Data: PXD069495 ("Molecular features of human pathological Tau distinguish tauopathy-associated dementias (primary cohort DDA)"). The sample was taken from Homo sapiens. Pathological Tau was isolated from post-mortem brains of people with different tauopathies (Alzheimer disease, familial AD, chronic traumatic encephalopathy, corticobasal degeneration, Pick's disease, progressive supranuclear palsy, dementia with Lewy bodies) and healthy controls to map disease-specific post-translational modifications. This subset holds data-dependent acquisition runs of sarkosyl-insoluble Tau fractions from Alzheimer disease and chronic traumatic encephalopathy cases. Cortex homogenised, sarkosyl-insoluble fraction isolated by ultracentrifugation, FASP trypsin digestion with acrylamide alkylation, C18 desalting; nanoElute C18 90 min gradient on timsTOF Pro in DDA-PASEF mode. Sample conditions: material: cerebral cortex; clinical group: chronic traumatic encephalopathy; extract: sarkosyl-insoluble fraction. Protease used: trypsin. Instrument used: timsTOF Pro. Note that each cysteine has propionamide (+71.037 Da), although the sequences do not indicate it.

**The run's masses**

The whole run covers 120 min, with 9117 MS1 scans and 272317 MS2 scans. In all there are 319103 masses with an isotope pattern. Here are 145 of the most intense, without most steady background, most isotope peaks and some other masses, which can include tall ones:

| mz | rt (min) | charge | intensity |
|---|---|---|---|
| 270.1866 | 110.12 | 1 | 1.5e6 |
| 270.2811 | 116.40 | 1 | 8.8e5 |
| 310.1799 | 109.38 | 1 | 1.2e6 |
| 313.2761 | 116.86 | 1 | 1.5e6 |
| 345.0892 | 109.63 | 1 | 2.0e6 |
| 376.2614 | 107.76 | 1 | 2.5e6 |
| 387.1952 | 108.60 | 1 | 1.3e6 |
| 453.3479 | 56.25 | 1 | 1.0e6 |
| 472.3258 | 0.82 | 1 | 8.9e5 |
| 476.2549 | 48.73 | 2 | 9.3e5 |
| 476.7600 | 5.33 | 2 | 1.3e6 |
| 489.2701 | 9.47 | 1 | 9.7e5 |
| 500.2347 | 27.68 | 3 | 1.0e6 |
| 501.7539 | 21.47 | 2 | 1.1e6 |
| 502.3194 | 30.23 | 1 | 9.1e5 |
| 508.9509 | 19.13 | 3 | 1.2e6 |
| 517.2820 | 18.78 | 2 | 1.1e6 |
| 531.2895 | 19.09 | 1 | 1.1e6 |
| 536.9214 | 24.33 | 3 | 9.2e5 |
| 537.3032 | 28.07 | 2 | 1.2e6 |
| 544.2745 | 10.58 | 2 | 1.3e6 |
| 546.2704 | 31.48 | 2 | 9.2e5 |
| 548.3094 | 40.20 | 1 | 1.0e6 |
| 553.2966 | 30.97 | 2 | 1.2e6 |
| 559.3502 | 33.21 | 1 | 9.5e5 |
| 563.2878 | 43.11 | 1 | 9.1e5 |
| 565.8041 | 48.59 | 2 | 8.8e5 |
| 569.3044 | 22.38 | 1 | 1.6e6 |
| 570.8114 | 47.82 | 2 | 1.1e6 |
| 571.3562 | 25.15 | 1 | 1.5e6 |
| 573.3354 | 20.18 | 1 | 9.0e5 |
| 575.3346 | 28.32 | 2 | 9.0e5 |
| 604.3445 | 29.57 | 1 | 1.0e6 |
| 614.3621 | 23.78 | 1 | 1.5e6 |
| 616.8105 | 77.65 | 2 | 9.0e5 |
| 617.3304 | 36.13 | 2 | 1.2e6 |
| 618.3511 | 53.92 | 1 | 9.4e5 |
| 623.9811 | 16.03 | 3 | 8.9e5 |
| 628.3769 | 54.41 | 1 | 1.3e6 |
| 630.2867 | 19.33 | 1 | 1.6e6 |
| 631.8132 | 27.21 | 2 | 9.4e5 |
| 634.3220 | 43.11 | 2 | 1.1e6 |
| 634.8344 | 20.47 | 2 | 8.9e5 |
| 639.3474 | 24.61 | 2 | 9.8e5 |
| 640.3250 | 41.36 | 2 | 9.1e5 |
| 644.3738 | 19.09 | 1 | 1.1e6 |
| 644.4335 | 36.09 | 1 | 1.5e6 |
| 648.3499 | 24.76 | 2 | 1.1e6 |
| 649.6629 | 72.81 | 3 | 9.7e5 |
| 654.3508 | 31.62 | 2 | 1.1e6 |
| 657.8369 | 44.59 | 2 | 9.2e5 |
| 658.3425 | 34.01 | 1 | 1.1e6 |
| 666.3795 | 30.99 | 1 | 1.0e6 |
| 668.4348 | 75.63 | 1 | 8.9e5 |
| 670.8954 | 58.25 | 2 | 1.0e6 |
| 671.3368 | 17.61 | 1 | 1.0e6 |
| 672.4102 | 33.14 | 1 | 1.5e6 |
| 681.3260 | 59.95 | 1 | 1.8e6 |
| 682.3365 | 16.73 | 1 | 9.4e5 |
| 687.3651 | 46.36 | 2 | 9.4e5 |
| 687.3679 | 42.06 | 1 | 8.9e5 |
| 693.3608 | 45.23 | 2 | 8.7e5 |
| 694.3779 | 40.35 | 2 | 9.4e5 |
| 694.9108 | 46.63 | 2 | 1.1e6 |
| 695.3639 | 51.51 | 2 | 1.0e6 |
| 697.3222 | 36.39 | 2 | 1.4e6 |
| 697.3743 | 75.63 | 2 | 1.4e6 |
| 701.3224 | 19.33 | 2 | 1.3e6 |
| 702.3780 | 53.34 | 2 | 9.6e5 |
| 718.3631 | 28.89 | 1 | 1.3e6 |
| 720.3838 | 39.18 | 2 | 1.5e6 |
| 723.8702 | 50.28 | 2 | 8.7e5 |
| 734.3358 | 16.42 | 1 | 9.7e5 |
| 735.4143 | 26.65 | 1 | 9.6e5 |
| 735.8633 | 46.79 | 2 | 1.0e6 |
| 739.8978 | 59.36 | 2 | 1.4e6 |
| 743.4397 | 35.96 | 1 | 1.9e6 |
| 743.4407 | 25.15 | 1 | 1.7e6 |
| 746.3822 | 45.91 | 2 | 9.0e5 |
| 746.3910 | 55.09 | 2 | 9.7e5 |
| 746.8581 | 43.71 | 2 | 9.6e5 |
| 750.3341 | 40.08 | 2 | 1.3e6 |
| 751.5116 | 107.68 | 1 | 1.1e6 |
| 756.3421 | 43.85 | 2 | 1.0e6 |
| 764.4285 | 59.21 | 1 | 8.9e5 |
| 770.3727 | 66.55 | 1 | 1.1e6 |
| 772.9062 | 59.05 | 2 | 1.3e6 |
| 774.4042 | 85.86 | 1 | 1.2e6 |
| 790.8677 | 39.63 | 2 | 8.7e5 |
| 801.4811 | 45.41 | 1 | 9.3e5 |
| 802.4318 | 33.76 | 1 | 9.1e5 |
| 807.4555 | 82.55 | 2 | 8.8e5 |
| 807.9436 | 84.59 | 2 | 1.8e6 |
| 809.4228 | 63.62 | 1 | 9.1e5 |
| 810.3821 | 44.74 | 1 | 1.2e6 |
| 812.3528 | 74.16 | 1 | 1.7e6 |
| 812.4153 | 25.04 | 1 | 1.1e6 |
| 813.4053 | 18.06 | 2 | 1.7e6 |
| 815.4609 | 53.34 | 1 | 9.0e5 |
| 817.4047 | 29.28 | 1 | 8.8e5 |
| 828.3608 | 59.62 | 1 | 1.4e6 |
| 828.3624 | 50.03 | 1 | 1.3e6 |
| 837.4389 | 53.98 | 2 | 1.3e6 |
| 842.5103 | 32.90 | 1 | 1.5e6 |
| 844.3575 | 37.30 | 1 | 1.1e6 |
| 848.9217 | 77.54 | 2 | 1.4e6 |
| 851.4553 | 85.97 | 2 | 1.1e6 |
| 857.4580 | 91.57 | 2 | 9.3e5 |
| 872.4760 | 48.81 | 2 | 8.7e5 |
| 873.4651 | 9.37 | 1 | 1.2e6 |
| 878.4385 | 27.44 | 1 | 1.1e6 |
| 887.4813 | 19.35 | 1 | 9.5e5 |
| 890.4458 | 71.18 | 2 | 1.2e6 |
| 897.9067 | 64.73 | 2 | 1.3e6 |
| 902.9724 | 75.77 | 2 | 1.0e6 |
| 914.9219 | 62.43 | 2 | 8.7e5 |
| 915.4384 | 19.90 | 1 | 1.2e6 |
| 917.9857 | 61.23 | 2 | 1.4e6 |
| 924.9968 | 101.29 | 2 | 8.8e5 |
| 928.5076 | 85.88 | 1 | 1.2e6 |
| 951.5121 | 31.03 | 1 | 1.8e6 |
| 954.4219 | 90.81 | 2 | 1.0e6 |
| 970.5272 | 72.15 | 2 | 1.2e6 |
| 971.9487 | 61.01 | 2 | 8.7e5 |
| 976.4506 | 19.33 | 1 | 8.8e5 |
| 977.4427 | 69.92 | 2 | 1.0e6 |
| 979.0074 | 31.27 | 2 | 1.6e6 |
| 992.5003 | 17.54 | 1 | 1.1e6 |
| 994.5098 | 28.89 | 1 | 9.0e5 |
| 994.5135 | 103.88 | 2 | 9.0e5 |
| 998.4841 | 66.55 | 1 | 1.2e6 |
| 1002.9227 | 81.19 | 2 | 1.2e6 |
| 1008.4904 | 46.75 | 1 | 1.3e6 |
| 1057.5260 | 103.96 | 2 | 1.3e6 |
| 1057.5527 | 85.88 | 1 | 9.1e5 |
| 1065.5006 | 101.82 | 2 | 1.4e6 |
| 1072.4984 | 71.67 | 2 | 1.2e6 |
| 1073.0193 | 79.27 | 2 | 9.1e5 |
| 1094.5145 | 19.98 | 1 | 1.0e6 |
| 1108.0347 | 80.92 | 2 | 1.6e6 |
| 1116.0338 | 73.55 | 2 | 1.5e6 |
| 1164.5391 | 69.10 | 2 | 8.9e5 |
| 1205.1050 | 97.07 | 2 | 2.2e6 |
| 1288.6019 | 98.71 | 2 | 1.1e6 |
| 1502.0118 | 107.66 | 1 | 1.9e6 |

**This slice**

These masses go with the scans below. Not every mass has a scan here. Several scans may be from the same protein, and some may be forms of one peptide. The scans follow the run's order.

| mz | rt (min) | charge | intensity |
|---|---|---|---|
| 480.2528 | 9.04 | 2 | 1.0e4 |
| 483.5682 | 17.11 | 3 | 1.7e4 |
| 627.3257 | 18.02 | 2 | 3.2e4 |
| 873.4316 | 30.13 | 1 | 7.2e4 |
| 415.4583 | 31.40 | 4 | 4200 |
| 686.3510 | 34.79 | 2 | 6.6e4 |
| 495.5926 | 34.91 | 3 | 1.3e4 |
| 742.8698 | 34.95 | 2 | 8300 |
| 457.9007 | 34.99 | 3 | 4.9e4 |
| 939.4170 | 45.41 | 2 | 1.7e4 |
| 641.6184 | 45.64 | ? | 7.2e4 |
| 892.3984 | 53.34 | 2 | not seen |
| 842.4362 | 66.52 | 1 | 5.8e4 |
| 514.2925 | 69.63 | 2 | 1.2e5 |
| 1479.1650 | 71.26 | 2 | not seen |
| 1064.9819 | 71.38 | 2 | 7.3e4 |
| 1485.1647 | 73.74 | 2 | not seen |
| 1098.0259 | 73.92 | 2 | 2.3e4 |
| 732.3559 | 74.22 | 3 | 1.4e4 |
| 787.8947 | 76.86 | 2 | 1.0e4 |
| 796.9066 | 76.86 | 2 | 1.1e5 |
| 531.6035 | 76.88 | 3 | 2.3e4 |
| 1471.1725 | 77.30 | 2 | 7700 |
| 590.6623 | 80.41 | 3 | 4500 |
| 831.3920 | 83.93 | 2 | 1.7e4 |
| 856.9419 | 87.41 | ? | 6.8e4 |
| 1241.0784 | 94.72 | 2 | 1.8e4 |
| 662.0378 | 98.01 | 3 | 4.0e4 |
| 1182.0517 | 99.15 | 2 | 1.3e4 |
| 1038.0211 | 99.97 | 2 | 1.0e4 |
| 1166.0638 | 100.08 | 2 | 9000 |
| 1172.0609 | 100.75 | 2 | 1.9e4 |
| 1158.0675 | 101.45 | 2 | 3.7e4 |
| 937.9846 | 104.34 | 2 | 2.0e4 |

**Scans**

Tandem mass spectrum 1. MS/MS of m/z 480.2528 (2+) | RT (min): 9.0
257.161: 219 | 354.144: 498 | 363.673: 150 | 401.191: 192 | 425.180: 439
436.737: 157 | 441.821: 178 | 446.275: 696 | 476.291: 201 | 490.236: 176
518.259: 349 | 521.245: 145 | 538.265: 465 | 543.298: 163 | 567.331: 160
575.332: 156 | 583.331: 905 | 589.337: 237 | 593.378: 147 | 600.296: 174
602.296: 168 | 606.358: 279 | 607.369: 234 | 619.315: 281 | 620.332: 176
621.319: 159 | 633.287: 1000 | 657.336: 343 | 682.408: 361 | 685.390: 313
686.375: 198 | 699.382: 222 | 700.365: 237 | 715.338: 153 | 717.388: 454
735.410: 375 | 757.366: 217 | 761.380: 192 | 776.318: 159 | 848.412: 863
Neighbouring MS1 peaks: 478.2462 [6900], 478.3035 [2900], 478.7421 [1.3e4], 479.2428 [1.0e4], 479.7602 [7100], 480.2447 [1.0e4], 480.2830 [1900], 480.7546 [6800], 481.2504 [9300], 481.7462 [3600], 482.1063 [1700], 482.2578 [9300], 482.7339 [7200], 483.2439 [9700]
Peptide call: SHEALFQK (confidence 0.98)
Assignments:
606.358 → y5
735.410 → y6
436.737 → y7++
354.144 → b3
425.180 → b4
538.265 → b5
257.161 → y2-H2O
589.337 → y5-NH3

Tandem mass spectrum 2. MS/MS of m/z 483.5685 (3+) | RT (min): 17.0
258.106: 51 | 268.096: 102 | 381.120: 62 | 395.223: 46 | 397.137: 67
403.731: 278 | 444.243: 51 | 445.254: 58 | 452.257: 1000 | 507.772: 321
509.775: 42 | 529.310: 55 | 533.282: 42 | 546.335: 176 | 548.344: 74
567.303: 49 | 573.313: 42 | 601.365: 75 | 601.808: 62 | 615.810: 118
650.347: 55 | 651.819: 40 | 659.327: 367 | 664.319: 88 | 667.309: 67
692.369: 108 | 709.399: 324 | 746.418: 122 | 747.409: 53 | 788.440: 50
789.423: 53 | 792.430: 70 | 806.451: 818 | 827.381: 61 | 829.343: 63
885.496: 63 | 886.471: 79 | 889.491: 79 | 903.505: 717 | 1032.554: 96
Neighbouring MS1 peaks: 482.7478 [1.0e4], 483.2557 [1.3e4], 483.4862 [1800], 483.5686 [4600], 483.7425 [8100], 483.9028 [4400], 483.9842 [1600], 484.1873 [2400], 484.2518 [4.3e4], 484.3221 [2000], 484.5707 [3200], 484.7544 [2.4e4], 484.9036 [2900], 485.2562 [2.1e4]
Peptide call: unassigned

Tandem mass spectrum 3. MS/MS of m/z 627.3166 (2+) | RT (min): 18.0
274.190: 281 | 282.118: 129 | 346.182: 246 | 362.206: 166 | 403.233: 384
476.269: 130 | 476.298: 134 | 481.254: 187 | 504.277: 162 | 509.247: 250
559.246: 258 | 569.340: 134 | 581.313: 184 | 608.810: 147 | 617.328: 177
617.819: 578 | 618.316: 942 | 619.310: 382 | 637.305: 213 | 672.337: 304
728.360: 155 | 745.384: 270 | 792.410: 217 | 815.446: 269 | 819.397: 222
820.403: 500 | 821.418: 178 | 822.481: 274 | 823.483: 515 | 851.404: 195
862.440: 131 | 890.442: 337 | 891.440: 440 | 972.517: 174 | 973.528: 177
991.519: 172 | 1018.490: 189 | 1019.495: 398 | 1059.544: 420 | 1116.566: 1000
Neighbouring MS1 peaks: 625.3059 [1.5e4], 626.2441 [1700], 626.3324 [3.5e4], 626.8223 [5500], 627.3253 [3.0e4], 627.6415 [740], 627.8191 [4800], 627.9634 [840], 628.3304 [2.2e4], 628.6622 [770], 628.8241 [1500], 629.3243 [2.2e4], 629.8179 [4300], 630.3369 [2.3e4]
Peptide call: HGSNIQVDEVR (confidence 0.99)
Assignments:
274.190 → y2
403.233 → y3
617.328 → y5
745.384 → y6
972.517 → y8
1059.544 → y9
1116.566 → y10
282.118 → b3
509.247 → b5
637.305 → b6
851.404 → b8
728.360 → y6-NH3
481.254 → a5
618.316 → p-H2O++
973.528 → y8 M+1
Apparently also in the isolation window: ASRDEIFAQSK, charge 2, m/z 626.32; its peaks: y3 362.206, b5 559.246, b7 819.397, b8 890.442, b9 1018.490

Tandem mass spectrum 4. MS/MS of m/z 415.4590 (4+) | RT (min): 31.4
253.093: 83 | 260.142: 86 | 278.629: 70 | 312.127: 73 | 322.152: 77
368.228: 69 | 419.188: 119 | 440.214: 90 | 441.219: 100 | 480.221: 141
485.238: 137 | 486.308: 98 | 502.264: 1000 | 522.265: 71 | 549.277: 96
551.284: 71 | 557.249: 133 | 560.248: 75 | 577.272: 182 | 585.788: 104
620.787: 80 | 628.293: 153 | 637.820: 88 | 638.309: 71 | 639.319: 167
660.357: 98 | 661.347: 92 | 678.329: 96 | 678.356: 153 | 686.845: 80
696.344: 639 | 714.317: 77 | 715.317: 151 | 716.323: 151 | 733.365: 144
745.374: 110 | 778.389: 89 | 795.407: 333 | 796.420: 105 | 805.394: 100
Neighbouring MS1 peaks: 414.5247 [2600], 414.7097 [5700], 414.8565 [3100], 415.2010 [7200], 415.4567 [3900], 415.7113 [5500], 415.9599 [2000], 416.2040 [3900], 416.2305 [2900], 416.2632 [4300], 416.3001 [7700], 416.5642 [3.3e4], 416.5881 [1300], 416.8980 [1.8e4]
Peptide call: CLPNLDHVGHPTER (confidence 0.90)
Assignments:
502.264 → y4
639.319 → y5
696.344 → y6
795.407 → y7
637.820 → y11++
678.329 → b12++
485.238 → y4-NH3
778.389 → y7-NH3
260.142 → a2
253.093 → int. DH
440.214 → int. PNLD
480.221 → int. NLDH
577.272 → int. PNLDH

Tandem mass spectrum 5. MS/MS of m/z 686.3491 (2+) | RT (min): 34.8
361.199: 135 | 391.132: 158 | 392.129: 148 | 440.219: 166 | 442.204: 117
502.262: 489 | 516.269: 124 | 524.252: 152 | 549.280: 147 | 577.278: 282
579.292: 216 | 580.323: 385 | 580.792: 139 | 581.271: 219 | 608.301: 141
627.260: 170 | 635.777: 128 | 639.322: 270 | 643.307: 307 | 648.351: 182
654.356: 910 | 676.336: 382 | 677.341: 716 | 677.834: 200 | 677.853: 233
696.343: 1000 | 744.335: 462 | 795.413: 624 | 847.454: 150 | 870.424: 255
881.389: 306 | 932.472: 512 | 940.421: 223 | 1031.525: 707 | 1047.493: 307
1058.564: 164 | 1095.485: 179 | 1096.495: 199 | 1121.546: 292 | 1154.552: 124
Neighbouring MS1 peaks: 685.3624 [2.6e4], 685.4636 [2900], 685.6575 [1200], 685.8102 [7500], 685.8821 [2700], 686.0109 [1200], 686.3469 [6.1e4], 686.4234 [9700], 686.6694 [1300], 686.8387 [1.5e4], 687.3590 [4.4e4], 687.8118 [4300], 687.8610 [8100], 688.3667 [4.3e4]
Relative to scan 4, the neutral mass is about 287.12 Da lighter. Recurring here: that scan's y4, y5, y6 and y7.
Peptide call: PNLDHVGHPTER (confidence 0.99)
Assignments:
502.262 → y4
639.322 → y5
696.343 → y6
795.413 → y7
932.472 → y8
1047.493 → y9
524.252 → y9++
580.792 → y10++
440.219 → b4
577.278 → b5
676.336 → b6
870.424 → b8
549.280 → a5
648.351 → a6
677.341 → p-H2O++
677.834 → p-NH3++

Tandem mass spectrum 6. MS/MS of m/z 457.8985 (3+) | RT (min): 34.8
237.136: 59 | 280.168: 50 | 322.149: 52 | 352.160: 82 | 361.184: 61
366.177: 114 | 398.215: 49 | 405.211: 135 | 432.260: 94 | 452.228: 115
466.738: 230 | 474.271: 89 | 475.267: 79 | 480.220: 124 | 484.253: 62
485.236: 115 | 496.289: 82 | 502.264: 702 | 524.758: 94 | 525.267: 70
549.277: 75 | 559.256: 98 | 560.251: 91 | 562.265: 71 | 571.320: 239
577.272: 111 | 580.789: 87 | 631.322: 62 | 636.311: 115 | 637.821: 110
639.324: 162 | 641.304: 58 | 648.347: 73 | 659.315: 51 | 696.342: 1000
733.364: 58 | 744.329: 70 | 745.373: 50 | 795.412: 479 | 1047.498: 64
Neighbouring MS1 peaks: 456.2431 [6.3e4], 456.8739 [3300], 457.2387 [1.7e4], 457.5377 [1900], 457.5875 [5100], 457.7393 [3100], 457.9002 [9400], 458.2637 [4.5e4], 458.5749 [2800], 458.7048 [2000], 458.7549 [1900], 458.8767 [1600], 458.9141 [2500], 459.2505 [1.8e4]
The same neutral mass as scan 5, at another charge and at about the same time. The peaks in common include scan 5's b5, y4, y5, y6, y7, y9 and y10++.
Peptide call: PNLDHVGHPTER (confidence 0.99)
Assignments:
405.211 → y3
502.264 → y4
639.324 → y5
696.342 → y6
795.412 → y7
398.215 → y7++
466.738 → y8++
1047.498 → y9
580.789 → y10++
637.821 → y11++
577.272 → b5
733.364 → b7
484.253 → y4-H2O
485.236 → y4-NH3
559.256 → b5-H2O
560.251 → b5-NH3
659.315 → b6-NH3
549.277 → a5
452.228 → p-NH3+++
237.136 → int. HV
352.160 → int. DHV
366.177 → int. LDH
480.220 → int. NLDH

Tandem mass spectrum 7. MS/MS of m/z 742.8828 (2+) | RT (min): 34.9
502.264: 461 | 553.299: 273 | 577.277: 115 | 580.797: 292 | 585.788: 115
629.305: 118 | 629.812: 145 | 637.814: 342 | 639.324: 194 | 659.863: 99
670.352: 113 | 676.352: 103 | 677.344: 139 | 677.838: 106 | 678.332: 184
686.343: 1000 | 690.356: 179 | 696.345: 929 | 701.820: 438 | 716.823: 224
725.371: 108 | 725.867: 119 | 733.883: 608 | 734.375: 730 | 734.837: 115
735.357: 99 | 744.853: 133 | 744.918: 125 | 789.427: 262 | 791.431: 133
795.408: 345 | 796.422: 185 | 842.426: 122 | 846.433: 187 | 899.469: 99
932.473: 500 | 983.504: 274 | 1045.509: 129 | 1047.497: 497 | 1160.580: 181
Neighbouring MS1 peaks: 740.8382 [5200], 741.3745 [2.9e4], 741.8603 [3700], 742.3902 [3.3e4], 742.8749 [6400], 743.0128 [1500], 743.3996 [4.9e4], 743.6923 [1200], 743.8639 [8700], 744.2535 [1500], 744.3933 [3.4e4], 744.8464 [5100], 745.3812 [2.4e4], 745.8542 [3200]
Against scan 5, this peptide measures about 113.07 Da heavier. Shared peaks include scan 5's y4, y5, y6, y7, y8, y9 and y10++. Moved by the same mass: scan 5's b4 to 553.299 (b5 here), b5 to 690.356 (b6 here), b8 to 983.504 (b9 here).
Peptide call: LPNLDHVGHPTER (confidence 0.99)
Assignments:
502.264 → y4
639.324 → y5
696.345 → y6
795.408 → y7
932.473 → y8
1047.497 → y9
1160.580 → y10
580.797 → y10++
637.814 → y11++
686.343 → y12++
553.299 → b5
690.356 → b6
789.427 → b7
983.504 → b9
678.332 → y6-H2O
629.305 → y11-NH3++
677.344 → y12-H2O++
677.838 → y12-NH3++
733.883 → p-H2O++
734.375 → p-NH3++
577.277 → int. PNLDH
629.812 → y11-NH3++ M+1

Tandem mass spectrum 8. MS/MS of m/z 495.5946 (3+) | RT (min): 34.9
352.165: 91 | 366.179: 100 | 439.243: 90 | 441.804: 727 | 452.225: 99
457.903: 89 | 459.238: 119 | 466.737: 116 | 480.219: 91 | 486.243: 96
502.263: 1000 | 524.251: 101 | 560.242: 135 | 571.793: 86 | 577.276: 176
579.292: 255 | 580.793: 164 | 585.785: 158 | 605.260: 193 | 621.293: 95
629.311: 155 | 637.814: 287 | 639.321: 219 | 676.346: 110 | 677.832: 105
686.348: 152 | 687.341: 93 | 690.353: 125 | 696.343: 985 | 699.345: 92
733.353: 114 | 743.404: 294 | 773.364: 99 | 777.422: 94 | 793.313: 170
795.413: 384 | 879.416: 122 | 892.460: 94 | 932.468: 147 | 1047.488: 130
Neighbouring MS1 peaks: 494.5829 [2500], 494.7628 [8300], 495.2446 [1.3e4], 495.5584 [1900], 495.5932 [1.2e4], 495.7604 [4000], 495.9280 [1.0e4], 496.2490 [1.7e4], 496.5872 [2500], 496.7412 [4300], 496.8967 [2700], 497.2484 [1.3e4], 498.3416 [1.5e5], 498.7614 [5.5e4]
Same neutral mass as scan 7, in a different charge state and at about the same time. The peaks in common include scan 7's y5, y6, y7, y8, y9, y10++, y11++ and y12++.
Peptide call: LPNLDHVGHPTER (confidence 0.99)
Assignments:
502.263 → y4
639.321 → y5
696.343 → y6
795.413 → y7
932.468 → y8
466.737 → y8++
1047.488 → y9
524.251 → y9++
580.793 → y10++
637.814 → y11++
686.348 → y12++
690.353 → b6
571.793 → y10-H2O++
677.832 → y12-NH3++
366.179 → int. LDH
480.219 → int. NLDH
577.276 → int. PNLDH

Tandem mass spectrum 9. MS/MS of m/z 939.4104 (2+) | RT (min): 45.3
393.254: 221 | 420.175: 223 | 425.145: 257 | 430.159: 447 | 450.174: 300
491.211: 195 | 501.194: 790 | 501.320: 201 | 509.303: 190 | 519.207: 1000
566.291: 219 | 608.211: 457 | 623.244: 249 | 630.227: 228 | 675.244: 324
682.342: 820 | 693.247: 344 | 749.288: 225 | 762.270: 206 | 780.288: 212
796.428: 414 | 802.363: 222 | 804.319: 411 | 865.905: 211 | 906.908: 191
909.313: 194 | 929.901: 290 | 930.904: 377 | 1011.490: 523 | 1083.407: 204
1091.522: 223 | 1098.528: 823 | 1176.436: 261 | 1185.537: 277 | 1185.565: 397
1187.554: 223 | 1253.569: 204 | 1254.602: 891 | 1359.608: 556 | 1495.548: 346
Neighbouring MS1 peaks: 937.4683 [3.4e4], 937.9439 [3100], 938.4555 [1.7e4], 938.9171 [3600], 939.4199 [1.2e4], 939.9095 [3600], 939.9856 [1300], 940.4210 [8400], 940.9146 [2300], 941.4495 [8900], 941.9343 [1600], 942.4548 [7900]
Peptide call: SSDASACSSSEISDSFVK (confidence 0.90)
Assignments:
393.254 → y3
682.342 → y6
1011.490 → y9
1098.528 → y10
1185.565 → y11
1359.608 → y12
519.207 → b6
693.247 → b7
780.288 → b8
1083.407 → b11
430.159 → b5-H2O
501.194 → b6-H2O
675.244 → b7-H2O
762.270 → b8-H2O
491.211 → a6
930.904 → p-NH3++

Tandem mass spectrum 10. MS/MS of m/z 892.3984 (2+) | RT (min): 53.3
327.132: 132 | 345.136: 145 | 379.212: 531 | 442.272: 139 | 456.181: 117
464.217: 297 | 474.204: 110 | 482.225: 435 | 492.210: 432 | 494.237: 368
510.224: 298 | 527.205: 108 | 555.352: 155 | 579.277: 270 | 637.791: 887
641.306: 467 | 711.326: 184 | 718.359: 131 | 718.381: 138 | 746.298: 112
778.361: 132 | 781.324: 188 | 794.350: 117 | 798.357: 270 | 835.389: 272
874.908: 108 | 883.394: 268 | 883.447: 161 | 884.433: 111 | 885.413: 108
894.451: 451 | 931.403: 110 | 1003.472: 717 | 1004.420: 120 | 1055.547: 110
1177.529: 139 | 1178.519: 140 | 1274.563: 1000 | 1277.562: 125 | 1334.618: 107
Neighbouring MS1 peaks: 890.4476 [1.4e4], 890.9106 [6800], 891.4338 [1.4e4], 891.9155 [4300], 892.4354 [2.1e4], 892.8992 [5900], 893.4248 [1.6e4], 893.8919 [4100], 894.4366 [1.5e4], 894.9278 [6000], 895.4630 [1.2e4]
Peptide call: STSSFPCPAGHFN[Deamidated]GFR (confidence 0.99)
Assignments:
379.212 → y3
494.237 → y4
641.306 → y5
778.361 → y6
835.389 → y7
1003.472 → y9
1177.529 → y10
1274.563 → y11
637.791 → y11++
711.326 → y12++
798.357 → y14++
510.224 → b5
781.324 → b7
345.136 → b4-H2O
492.210 → b5-H2O
931.403 → b9-H2O
482.225 → a5
883.394 → p-H2O++

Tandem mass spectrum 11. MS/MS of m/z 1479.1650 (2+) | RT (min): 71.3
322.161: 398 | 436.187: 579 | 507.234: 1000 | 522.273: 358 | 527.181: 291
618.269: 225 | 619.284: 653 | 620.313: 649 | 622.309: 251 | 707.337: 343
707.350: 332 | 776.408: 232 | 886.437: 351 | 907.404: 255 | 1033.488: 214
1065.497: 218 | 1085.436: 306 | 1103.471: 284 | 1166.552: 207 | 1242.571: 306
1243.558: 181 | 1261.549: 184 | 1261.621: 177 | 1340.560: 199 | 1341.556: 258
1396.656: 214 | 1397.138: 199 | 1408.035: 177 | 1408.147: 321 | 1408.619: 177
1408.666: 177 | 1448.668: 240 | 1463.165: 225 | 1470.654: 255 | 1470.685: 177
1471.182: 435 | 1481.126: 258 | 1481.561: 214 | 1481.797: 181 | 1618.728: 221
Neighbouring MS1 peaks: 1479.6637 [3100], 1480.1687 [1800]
Peptide call: AAFGQGSGPIM[Oxidation]LDEVQCTGTEASLADCK (confidence 0.90)
Assignments:
436.187 → y3
620.313 → y5
707.337 → y6
907.404 → y8
1065.497 → y10
1166.552 → y11
1340.560 → y12
1408.147 → y26++
619.284 → b7
886.437 → b10
1033.488 → b11
1243.558 → b13-H2O
1470.654 → p-NH3++
1341.556 → y12 M+1

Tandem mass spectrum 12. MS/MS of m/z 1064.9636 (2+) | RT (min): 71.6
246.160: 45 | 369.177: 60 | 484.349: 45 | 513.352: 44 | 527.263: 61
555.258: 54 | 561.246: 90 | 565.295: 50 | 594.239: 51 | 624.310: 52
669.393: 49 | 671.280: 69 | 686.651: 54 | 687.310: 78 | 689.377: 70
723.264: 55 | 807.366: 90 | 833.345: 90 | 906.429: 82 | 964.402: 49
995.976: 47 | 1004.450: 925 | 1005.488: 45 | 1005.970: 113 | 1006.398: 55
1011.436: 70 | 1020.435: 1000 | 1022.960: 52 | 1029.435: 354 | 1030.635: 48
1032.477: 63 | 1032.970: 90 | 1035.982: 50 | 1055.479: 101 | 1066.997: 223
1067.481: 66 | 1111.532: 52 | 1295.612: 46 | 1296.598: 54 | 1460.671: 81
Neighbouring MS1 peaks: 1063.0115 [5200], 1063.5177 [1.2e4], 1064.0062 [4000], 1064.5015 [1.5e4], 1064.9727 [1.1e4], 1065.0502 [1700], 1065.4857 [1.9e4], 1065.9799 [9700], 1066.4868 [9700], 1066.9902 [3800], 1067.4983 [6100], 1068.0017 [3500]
Peptide call: APEAWDYGQ[Deamidated]GFVNEEM[Oxidation]IR (confidence 0.35); APEAWDYGQGFVNEEM[Oxidation]IR at M+1 (confidence 0.10)
The 1 Da shift has two readings: isotope or deamidation.
Assignments, assuming the first:
807.366 → y6
906.429 → y7
1296.598 → y11
1029.435 → y17++
369.177 → b4
555.258 → b5
833.345 → b7
1020.435 → y17-H2O++
527.263 → a5
1032.970 → p-CH4SO++

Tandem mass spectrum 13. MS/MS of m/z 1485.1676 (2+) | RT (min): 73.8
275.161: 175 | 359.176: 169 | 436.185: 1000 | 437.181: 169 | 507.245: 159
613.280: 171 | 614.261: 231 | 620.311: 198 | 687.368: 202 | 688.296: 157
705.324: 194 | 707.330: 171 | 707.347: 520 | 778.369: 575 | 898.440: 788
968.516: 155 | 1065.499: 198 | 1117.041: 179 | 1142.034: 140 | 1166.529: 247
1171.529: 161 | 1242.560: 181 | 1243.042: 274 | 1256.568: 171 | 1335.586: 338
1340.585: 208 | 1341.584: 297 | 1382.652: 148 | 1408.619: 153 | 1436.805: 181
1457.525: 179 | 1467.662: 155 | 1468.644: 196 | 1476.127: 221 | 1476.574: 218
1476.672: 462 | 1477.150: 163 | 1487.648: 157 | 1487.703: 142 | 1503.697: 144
Peptide call: AAFGQGS[Formyl]GPIMLDEVQCTGTEASLADCK (confidence 0.25); [Formyl]-AAFGQGSGPIMLDEVQCTGTEASLADCK (confidence 0.10)
These differ only in where the modification sits.
Assignments, assuming the first:
436.185 → y3
620.311 → y5
707.347 → y6
778.369 → y7
1065.499 → y10
1166.529 → y11
1340.585 → y12
1468.644 → y13
1256.568 → b13-NH3
1476.672 → p-NH3++
1341.584 → y12 M+1

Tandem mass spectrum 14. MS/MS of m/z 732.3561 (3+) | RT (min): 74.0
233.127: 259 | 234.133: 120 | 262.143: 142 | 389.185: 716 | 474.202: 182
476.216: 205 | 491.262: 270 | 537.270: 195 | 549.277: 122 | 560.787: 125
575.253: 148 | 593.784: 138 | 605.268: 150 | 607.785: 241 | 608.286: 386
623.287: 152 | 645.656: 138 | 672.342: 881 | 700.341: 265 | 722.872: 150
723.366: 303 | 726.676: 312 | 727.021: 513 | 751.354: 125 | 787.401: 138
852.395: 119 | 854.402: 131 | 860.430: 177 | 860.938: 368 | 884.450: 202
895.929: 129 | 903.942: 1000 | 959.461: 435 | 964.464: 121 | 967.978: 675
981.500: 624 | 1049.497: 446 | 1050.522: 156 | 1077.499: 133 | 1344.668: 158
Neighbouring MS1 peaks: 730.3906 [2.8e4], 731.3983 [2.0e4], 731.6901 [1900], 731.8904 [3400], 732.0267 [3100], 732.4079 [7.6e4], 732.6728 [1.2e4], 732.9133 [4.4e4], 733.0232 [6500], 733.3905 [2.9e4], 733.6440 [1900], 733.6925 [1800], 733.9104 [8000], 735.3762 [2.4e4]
Peptide call: PYQSFQTPQHPSFLFQDK (confidence 0.99)
Assignments:
262.143 → y2
537.270 → y4
884.450 → y7
981.500 → y8
491.262 → y8++
672.342 → y11++
722.872 → y12++
860.430 → y14++
903.942 → y15++
967.978 → y16++
645.656 → y16+++
1049.497 → y17++
389.185 → b3
476.216 → b4
623.287 → b5
751.354 → b6
852.395 → b7
1077.499 → b9
607.785 → b10++
964.464 → y8-NH3
959.461 → y16-NH3++
605.268 → b5-H2O
233.127 → a2
726.676 → p-NH3+++

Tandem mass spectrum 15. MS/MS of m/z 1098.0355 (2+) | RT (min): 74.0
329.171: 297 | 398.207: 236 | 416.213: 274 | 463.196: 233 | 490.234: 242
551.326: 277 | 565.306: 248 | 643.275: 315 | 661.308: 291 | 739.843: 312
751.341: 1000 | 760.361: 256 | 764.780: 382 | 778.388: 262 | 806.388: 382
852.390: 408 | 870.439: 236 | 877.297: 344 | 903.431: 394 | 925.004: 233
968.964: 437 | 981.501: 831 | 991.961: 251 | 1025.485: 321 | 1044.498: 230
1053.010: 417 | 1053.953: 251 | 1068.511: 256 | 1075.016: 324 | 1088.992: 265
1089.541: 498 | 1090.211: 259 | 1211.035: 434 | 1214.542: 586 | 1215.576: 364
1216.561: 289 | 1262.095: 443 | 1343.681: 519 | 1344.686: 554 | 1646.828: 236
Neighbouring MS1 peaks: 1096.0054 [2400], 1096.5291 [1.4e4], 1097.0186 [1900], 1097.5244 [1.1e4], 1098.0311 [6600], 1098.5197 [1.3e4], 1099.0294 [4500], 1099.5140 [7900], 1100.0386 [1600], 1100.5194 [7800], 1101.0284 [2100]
The same neutral mass as scan 14, at another charge and at about the same time. The peaks in common include scan 14's b6, b7 and y8.
Peptide call: PYQSFQTPQHPSFLFQDK (confidence 0.60)
Assignments:
981.501 → y8
1343.681 → y11
751.341 → b6
852.390 → b7
1214.542 → b10
903.431 → b15++
778.388 → y13-NH3++
1344.686 → y11 M+1

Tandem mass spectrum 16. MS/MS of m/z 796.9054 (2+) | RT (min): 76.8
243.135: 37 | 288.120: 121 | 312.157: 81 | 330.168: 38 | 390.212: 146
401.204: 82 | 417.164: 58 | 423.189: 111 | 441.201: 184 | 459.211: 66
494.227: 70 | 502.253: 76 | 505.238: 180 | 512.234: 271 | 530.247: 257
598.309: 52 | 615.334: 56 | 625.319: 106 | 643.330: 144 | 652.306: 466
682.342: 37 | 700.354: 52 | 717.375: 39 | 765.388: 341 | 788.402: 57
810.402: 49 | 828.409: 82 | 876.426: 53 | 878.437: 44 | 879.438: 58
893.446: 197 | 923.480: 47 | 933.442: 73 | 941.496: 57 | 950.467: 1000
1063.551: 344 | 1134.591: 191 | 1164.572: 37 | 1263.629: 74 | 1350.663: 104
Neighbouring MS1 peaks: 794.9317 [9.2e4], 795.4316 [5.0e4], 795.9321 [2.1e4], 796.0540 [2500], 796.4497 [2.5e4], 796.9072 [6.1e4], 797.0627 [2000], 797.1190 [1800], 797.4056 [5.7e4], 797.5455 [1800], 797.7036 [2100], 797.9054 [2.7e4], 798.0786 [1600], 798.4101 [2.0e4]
Peptide call: ELSEALGQIFDSQR (confidence 0.99)
Assignments:
390.212 → y3
505.238 → y4
652.306 → y5
765.388 → y6
893.446 → y7
950.467 → y8
1063.551 → y9
1134.591 → y10
1263.629 → y11
1350.663 → y12
243.135 → b2
330.168 → b3
459.211 → b4
530.247 → b5
643.330 → b6
700.354 → b7
828.409 → b8
941.496 → b9
876.426 → y7-NH3
933.442 → y8-NH3
312.157 → b3-H2O
441.201 → b4-H2O
512.234 → b5-H2O
625.319 → b6-H2O
682.342 → b7-H2O
810.402 → b8-H2O
923.480 → b9-H2O
502.253 → a5
615.334 → a6
288.120 → int. SEA
401.204 → int. LSEA

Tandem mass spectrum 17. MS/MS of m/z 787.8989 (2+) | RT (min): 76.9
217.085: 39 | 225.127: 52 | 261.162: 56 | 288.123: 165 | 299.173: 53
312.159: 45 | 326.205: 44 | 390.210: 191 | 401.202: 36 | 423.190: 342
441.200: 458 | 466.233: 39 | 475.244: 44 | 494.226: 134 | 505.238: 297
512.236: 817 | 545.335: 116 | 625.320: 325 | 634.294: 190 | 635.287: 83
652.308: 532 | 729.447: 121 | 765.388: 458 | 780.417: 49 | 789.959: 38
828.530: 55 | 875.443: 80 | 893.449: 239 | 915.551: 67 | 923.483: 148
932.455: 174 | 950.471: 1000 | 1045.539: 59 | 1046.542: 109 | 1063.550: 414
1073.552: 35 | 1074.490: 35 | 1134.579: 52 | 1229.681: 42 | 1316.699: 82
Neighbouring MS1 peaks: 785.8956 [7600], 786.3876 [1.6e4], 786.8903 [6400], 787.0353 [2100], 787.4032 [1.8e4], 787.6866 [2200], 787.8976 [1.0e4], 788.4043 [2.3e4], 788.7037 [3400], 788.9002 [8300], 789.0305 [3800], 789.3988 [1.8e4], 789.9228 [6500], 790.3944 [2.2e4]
Against scan 16, this peptide measures about 18.01 Da lighter. The peaks in common include that scan's y3, y4, y5, y6, y7, y8, y9 and y10. Moved by the same mass: scan 16's b2 to 225.127, b3 to 312.159, b4 to 441.200, b5 to 512.236, b6 to 625.320.
Peptide call: [Glu->pyro-Glu]-ELSEALGQIFDSQR (confidence 0.75)
Assignments:
390.210 → y3
505.238 → y4
652.308 → y5
765.388 → y6
893.449 → y7
950.471 → y8
1063.550 → y9
1134.579 → y10
225.127 → b2
312.159 → b3
441.200 → b4
512.236 → b5
625.320 → b6
923.483 → b9
634.294 → y5-H2O
635.287 → y5-NH3
875.443 → y7-H2O
932.455 → y8-H2O
1045.539 → y9-H2O
1046.542 → y9-NH3
423.190 → b4-H2O
494.226 → b5-H2O
261.162 → int. IF
299.173 → int. LGQ
401.202 → int. LSEA

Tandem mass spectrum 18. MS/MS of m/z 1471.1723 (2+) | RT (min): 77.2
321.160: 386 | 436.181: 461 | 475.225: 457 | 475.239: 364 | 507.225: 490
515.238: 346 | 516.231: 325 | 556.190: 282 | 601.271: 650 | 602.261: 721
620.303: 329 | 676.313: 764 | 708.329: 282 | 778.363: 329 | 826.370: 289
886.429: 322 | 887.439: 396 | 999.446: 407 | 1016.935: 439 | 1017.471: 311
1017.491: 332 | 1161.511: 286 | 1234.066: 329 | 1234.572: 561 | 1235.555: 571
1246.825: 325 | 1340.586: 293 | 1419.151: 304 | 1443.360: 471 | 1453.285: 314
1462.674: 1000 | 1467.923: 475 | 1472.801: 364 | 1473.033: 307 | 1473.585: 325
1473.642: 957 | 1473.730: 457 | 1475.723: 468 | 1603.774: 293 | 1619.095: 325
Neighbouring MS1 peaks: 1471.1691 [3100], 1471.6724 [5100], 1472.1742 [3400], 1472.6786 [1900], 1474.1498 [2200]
Relative to scan 11, the neutral mass is about 15.99 Da lighter. Shared peaks include that scan's b10, y3, y5 and y12. Shifted by that mass: scan 11's b11 to 1017.491.
Peptide call: AAFGQGSGPIMLDEVQCTGTEASLADCK (confidence 0.90)
Assignments:
321.160 → y2
436.181 → y3
507.225 → y4
620.303 → y5
778.363 → y7
1340.586 → y12
1234.066 → y23++
475.225 → b5
676.313 → b8
886.429 → b10
1017.491 → b11
1473.730 → b15
601.271 → b7-H2O
602.261 → b7-NH3
1462.674 → p-NH3++
1234.572 → y23++ M+1

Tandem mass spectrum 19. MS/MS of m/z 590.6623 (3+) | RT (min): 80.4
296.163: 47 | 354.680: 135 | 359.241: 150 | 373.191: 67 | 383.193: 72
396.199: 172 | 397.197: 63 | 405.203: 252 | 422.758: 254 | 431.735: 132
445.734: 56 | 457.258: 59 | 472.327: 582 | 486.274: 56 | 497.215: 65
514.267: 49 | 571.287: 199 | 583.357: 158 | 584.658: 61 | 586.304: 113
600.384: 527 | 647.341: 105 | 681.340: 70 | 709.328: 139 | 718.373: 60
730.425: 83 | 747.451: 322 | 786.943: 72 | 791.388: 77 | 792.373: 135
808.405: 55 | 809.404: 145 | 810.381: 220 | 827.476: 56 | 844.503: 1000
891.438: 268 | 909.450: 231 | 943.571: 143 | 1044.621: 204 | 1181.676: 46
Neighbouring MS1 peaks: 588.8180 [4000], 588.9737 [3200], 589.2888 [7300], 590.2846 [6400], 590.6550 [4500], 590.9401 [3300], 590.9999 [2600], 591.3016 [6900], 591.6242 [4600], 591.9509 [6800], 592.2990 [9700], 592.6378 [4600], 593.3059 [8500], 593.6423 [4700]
Peptide call: QALEFHTVPFQLLAR (confidence 0.99)
Assignments:
359.241 → y3
472.327 → y4
600.384 → y5
747.451 → y6
844.503 → y7
422.758 → y7++
943.571 → y8
1044.621 → y9
1181.676 → y10
583.357 → y5-NH3
730.425 → y6-NH3
827.476 → y7-NH3
296.163 → b3-NH3
571.287 → b5-H2O
709.328 → b6-NH3
354.680 → b6-H2O++
809.404 → b7-H2O
810.381 → b7-NH3
405.203 → b7-H2O++
909.450 → b8-NH3
584.658 → p-H2O+++
486.274 → int. PFQL

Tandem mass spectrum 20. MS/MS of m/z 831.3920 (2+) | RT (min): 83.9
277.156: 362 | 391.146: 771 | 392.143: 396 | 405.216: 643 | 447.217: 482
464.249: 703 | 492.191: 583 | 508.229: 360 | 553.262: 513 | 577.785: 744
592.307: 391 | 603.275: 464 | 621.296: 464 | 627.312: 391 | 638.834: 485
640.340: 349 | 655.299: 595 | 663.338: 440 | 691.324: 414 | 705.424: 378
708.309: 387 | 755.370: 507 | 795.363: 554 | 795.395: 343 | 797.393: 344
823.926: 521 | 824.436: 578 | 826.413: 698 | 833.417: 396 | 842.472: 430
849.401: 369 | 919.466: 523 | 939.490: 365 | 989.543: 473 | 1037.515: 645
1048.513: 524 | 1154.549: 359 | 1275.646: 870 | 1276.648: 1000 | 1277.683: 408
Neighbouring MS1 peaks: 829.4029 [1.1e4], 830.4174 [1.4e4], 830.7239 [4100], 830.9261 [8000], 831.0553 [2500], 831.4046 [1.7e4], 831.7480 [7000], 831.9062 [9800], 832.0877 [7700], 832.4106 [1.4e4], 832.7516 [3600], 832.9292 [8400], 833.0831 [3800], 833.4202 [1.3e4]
Peptide call: IYTSPTWSAFVTDSS (confidence 0.75)
Assignments:
508.229 → y5
655.299 → y6
277.156 → b2
663.338 → b6
849.401 → b7
1154.549 → b10
391.146 → y4-H2O
708.309 → y7-H2O
795.363 → y8-H2O
447.217 → b4-H2O
405.216 → int. SAFV

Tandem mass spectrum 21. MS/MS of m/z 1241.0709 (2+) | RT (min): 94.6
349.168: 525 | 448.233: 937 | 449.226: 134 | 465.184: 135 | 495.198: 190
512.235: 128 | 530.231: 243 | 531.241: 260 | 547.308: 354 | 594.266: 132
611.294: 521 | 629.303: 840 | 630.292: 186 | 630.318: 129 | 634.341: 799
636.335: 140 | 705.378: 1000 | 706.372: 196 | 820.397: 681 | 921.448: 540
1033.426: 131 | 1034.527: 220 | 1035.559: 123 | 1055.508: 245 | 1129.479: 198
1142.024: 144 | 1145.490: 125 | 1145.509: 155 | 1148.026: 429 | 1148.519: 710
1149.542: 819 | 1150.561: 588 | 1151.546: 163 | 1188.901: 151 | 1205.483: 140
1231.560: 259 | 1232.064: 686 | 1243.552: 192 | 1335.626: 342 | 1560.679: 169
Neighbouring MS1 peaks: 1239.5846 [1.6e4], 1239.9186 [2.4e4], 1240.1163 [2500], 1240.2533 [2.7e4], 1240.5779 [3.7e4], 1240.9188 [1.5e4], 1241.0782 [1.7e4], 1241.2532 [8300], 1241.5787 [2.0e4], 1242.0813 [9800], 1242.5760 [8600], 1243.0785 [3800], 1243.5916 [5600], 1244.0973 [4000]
Peptide call: GQWGTVCDNLWDLTDASVVCR at M+1 (confidence 0.80); GQWGTVCDN[Deamidated]LWDLTDASVVCR (confidence 0.10)
The 1 Da shift has two readings: isotope or deamidation.
Assignments, assuming the first:
349.168 → y2
448.233 → y3
547.308 → y4
634.341 → y5
705.378 → y6
820.397 → y7
921.448 → y8
1034.527 → y9
1149.542 → y10
1335.626 → y11
1148.026 → y19++
530.231 → b5
629.303 → b6
1145.509 → b10
512.235 → b5-H2O
611.294 → b6-H2O
1231.560 → p-H2O++
1232.064 → p-NH3++
1148.519 → y19++ M+1

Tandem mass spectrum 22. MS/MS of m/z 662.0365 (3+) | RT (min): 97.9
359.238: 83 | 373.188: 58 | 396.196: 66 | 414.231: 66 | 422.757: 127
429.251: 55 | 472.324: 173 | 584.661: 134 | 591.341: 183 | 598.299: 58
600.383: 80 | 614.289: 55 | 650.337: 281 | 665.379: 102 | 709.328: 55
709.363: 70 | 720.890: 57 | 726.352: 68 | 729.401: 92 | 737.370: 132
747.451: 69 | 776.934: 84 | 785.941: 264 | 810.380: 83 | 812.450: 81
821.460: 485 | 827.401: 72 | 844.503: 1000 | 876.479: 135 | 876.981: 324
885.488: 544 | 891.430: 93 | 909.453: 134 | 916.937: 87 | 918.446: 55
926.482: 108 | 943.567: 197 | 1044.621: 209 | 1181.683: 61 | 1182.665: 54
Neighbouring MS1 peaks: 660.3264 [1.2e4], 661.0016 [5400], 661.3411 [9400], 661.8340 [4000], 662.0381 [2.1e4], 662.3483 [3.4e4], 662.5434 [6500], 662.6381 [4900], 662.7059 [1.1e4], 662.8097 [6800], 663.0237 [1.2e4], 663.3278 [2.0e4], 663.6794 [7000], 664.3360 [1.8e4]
Against scan 19, this peptide measures about 214.12 Da heavier. Recurring here: that scan's y4, y5, y6, y7, y7++, y8, y9 and y10.
Peptide call: TLQALEFHTVPFQLLAR (confidence 0.99)
Assignments:
359.238 → y3
472.324 → y4
600.383 → y5
747.451 → y6
844.503 → y7
422.757 → y7++
943.567 → y8
1044.621 → y9
1181.683 → y10
591.341 → y10++
729.401 → y12++
785.941 → y13++
821.460 → y14++
885.488 → y15++
414.231 → b4
720.890 → y12-NH3++
776.934 → y13-H2O++
812.450 → y14-H2O++
876.479 → y15-H2O++
876.981 → y15-NH3++
373.188 → int. PFQ

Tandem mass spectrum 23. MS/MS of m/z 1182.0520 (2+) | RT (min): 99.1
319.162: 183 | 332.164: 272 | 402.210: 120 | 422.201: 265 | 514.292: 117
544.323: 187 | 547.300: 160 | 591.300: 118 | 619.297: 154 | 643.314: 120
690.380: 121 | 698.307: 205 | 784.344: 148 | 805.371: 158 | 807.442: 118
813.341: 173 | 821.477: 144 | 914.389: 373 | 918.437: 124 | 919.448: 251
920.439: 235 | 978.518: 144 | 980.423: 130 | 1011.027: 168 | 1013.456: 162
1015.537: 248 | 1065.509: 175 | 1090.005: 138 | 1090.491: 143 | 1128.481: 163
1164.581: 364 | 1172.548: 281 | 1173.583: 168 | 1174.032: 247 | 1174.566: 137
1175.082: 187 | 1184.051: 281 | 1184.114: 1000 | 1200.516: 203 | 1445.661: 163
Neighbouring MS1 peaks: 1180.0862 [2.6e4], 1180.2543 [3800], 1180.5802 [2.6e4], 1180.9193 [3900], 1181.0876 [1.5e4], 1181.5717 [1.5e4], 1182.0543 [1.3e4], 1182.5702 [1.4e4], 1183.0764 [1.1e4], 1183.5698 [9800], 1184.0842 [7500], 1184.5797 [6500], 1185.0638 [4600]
Peptide call: ALM[Oxidation]LCEGLFVADVTDFEGW[Dioxidation]K (confidence 0.85)
Assignments:
422.201 → y3
698.307 → y5
813.341 → y6
914.389 → y7
1013.456 → y8
1128.481 → y9
1445.661 → y12
1090.005 → y18++
332.164 → b3
619.297 → b5
805.371 → b7
918.437 → b8
1065.509 → b9
1164.581 → b10
591.300 → a5

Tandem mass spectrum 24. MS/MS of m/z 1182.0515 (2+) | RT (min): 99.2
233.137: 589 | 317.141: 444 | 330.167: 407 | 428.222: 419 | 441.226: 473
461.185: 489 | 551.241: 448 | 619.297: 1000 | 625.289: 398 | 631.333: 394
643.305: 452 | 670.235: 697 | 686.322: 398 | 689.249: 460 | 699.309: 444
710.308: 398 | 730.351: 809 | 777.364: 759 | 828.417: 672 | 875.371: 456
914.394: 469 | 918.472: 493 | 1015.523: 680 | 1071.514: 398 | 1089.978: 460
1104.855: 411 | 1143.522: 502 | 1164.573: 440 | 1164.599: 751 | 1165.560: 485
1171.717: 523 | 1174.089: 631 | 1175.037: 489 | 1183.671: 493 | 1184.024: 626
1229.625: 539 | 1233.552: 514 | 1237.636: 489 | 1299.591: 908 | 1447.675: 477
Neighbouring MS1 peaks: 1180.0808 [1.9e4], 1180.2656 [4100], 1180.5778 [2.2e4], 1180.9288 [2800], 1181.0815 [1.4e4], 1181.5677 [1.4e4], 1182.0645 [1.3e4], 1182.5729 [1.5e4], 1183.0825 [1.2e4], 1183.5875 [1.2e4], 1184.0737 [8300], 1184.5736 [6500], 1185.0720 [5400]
Peptide call: no confident match

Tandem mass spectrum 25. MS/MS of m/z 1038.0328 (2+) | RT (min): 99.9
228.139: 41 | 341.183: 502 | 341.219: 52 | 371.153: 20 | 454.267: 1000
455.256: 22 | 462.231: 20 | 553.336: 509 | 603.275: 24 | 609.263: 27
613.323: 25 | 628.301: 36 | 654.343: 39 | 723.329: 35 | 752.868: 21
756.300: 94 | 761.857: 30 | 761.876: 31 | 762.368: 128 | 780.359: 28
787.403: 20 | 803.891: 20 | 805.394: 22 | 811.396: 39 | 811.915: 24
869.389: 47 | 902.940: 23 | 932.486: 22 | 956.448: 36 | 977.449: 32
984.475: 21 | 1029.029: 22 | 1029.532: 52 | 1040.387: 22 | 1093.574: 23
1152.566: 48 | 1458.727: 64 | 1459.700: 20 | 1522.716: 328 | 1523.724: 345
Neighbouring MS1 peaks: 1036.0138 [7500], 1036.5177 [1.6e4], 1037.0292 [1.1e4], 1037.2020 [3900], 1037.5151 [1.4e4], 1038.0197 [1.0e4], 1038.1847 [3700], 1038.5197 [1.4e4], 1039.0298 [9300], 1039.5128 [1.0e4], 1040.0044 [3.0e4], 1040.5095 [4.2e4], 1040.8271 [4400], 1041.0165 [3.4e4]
Peptide call: [Acetyl]-AVQLVPDSALGLLM[Oxidation]M[Oxidation]TEGR (confidence 0.99)
Assignments:
462.231 → y4
609.263 → y5
756.300 → y6
869.389 → y7
1152.566 → y10
1522.716 → y14
761.857 → y14++
811.396 → y15++
341.183 → b3
454.267 → b4
553.336 → b5
1093.574 → b11
1458.727 → y14-CH4SO
752.868 → y14-H2O++
1029.029 → p-H2O++
1029.532 → p-NH3++
341.219 → int. VQL
371.153 → int. PDSA
1523.724 → y14 M+1

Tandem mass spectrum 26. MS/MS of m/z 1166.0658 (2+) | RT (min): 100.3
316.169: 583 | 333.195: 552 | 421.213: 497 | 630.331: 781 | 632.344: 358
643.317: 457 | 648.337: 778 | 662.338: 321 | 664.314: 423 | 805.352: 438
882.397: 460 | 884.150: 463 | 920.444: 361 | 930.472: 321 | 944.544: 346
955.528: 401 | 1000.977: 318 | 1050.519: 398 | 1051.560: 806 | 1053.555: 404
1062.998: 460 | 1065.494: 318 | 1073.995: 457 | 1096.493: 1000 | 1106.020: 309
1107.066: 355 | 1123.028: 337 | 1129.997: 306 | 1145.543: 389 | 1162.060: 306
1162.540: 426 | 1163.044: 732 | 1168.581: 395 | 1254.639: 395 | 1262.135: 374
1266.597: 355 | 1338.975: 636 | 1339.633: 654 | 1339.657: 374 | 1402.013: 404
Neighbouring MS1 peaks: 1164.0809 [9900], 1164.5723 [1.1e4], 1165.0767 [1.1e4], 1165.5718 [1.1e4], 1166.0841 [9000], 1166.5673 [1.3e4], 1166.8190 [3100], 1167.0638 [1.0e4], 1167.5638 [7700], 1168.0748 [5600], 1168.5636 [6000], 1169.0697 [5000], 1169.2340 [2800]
Against scan 23, this peptide measures about 31.97 Da lighter. Shared peaks include that scan's b7 and b9. Moved by the same mass, divided by the ion's charge: that scan's y7 to 882.397, y9 to 1096.493, y18++ to 1073.995.
Peptide call: ALM[Oxidation]LCEGLFVADVTDFEGWK (confidence 0.90)
Assignments:
333.195 → y2
882.397 → y7
1096.493 → y9
1266.597 → y11
1073.995 → y18++
805.352 → b7
1065.494 → b9
316.169 → y2-NH3

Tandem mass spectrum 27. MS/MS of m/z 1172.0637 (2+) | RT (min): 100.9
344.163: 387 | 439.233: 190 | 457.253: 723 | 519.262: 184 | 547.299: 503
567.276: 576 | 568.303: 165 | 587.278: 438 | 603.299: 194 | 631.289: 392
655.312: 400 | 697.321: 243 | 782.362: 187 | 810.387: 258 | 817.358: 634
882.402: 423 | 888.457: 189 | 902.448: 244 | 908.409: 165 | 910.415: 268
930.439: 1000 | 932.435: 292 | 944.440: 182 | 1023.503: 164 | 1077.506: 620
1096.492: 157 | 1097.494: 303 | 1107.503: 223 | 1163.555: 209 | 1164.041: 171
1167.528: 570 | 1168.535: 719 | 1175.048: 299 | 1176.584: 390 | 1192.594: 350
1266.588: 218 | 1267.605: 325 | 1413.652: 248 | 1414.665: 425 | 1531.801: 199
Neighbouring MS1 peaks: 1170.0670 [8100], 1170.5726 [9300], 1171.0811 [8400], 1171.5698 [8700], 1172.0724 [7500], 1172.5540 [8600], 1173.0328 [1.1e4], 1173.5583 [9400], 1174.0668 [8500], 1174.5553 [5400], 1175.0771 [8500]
Relative to scan 26, this peptide measures about 12.00 Da heavier. The peaks in common include scan 26's y7, y9 and y11. Moved by the same mass: scan 26's b7 to 817.358, b9 to 1077.506.
Peptide call: [Formyl]-ALMLCEGLFVADVTDFEGWK (confidence 0.90)
Assignments:
519.262 → y4
882.402 → y7
1096.492 → y9
1167.528 → y10
1266.588 → y11
1413.652 → y12
344.163 → b3
457.253 → b4
631.289 → b5
817.358 → b7
930.439 → b8
1077.506 → b9
1176.584 → b10
439.233 → b4-H2O
603.299 → a5
902.448 → a8
1163.555 → p-NH3++
1168.535 → y10 M+1
1414.665 → y12 M+1

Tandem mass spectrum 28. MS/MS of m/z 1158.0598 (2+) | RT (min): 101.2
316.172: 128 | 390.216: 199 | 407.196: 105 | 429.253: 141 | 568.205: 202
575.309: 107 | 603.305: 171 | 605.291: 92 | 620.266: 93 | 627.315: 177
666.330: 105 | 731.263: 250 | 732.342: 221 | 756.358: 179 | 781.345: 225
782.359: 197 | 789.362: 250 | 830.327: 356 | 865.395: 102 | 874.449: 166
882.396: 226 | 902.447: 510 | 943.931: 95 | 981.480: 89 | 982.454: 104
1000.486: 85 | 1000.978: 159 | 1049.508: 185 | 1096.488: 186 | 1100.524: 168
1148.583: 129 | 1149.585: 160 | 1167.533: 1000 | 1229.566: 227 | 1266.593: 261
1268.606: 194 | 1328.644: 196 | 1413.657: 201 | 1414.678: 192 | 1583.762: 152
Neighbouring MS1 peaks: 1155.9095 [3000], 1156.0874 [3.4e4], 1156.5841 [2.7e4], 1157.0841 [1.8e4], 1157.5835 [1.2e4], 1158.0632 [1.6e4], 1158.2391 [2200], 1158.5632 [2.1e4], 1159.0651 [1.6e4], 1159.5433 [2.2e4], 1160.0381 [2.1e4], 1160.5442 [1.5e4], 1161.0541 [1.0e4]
Compared with scan 26, this peptide measures about 16.01 Da lighter. Shared peaks include that scan's y7, y9 and y11.
Peptide call: ALMLCEGLFVADVTDFEGWK (confidence 0.99)
Assignments:
390.216 → y3
666.330 → y5
781.345 → y6
882.396 → y7
981.480 → y8
1096.488 → y9
1167.533 → y10
1266.593 → y11
1413.657 → y12
1583.762 → y14
943.931 → y16++
1000.486 → y17++
316.172 → b3
429.253 → b4
603.305 → b5
732.342 → b6
789.362 → b7
902.447 → b8
1049.508 → b9
1148.583 → b10
874.449 → a8
1149.585 → b10 M+1

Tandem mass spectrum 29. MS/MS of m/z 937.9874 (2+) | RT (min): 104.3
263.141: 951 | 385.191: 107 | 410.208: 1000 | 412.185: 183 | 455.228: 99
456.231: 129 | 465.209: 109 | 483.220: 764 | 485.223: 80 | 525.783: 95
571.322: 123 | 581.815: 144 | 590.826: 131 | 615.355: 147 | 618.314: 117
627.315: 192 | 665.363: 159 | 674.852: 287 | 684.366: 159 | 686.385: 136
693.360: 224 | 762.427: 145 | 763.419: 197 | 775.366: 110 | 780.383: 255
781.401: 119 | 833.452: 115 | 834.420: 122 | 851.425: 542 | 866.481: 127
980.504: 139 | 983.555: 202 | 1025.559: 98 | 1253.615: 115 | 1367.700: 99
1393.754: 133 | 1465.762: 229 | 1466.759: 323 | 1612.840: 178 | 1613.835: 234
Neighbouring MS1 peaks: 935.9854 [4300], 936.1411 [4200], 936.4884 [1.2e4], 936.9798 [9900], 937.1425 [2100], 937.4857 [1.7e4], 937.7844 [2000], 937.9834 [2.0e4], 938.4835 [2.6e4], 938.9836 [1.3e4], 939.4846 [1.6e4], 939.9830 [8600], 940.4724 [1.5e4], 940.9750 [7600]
Peptide call: GEPGAAPLSAPAFSLVFPF (confidence 0.90)
Assignments:
263.141 → y2
410.208 → y3
412.185 → b5
483.220 → b6
693.360 → b8
780.383 → b9
851.425 → b10
1253.615 → b14
1465.762 → b16
1612.840 → b17
465.209 → b6-H2O
455.228 → a6
665.363 → a8
615.355 → int. PAFSLV
1466.759 → b16 M+1
1613.835 → b17 M+1

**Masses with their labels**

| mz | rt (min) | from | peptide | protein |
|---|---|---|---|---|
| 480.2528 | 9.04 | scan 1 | SHEALFQK | LGALS3BP |
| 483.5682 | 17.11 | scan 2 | no label | - |
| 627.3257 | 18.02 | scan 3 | HGSNIQVDEVR | DPP8 |
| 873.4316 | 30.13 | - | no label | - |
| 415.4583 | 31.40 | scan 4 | CLPNLDHVGHPTER | CYB5R3 |
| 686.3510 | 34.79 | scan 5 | PNLDHVGHPTER | CYB5R3 |
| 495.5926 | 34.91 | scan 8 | LPNLDHVGHPTER | CYB5R3 |
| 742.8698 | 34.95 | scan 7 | LPNLDHVGHPTER | CYB5R3 |
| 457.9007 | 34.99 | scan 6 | PNLDHVGHPTER | CYB5R3 |
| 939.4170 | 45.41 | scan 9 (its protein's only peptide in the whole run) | SSDASACSSSEISDSFVK | PRKACB (rests on one peptide) |
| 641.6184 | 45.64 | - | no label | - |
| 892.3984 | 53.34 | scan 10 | STSSFPCPAGHFN[Deamidated]GFR | LGALS3BP |
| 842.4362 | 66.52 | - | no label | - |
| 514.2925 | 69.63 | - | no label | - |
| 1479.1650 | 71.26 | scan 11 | AAFGQGSGPIM[Oxidation]LDEVQCTGTEASLADCK | LGALS3BP |
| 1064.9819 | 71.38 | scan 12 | APEAWDYGQ[Deamidated]GFVNEEM[Oxidation]IR (only a guess) | CYB5R3, if the peptide is right |
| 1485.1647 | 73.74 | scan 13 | AAFGQGS[Formyl]GPIMLDEVQCTGTEASLADCK (only a guess) | LGALS3BP, if the peptide is right |
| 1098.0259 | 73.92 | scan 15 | PYQSFQTPQHPSFLFQDK (uncertain) | LGALS3BP, if the peptide is right |
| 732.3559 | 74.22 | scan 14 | PYQSFQTPQHPSFLFQDK | LGALS3BP |
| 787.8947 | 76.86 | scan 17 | [Glu->pyro-Glu]-ELSEALGQIFDSQR (uncertain) | LGALS3BP, if the peptide is right |
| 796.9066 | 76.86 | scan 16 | ELSEALGQIFDSQR | LGALS3BP |
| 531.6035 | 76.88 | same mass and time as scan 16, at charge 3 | ELSEALGQIFDSQR | LGALS3BP |
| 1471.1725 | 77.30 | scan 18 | AAFGQGSGPIMLDEVQCTGTEASLADCK | LGALS3BP |
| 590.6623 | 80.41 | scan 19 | QALEFHTVPFQLLAR | LGALS3BP |
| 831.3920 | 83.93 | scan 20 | IYTSPTWSAFVTDSS (uncertain) | LGALS3BP, if the peptide is right |
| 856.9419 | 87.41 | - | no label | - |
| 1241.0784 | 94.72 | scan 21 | GQWGTVCDNLWDLTDASVVCR at M+1 (uncertain) | LGALS3BP |
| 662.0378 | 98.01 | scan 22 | TLQALEFHTVPFQLLAR | LGALS3BP |
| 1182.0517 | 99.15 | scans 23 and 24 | ALM[Oxidation]LCEGLFVADVTDFEGW[Dioxidation]K | LGALS3BP |
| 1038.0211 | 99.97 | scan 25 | [Acetyl]-AVQLVPDSALGLLM[Oxidation]M[Oxidation]TEGR | FRMD4A |
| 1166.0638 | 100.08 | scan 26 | ALM[Oxidation]LCEGLFVADVTDFEGWK | LGALS3BP |
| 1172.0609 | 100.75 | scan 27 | [Formyl]-ALMLCEGLFVADVTDFEGWK | LGALS3BP |
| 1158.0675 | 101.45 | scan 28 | ALMLCEGLFVADVTDFEGWK | LGALS3BP |
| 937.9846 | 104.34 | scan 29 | GEPGAAPLSAPAFSLVFPF | GCN1 |

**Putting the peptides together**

- Scans 1, 10, 11, 14, 16, 18, 19, 21, 22, 23, 26, 27 and 28: 9 peptides of Galectin-3-binding protein (LGALS3BP, Q08380). These scans cover residues 43-63, 77-104, 138-151, 368-375, 377-393, 457-474, 522-541 and 555-570 of its 585 residues. Scans 13, 15, 17 and 20 may belong here too.
- Scans 4, 5, 6, 7 and 8: 3 peptides of NADH-cytochrome b5 reductase 3 (CYB5R3, P00387). These scans cover residues 284-297 of its 301 residues. Scan 12 may belong here too.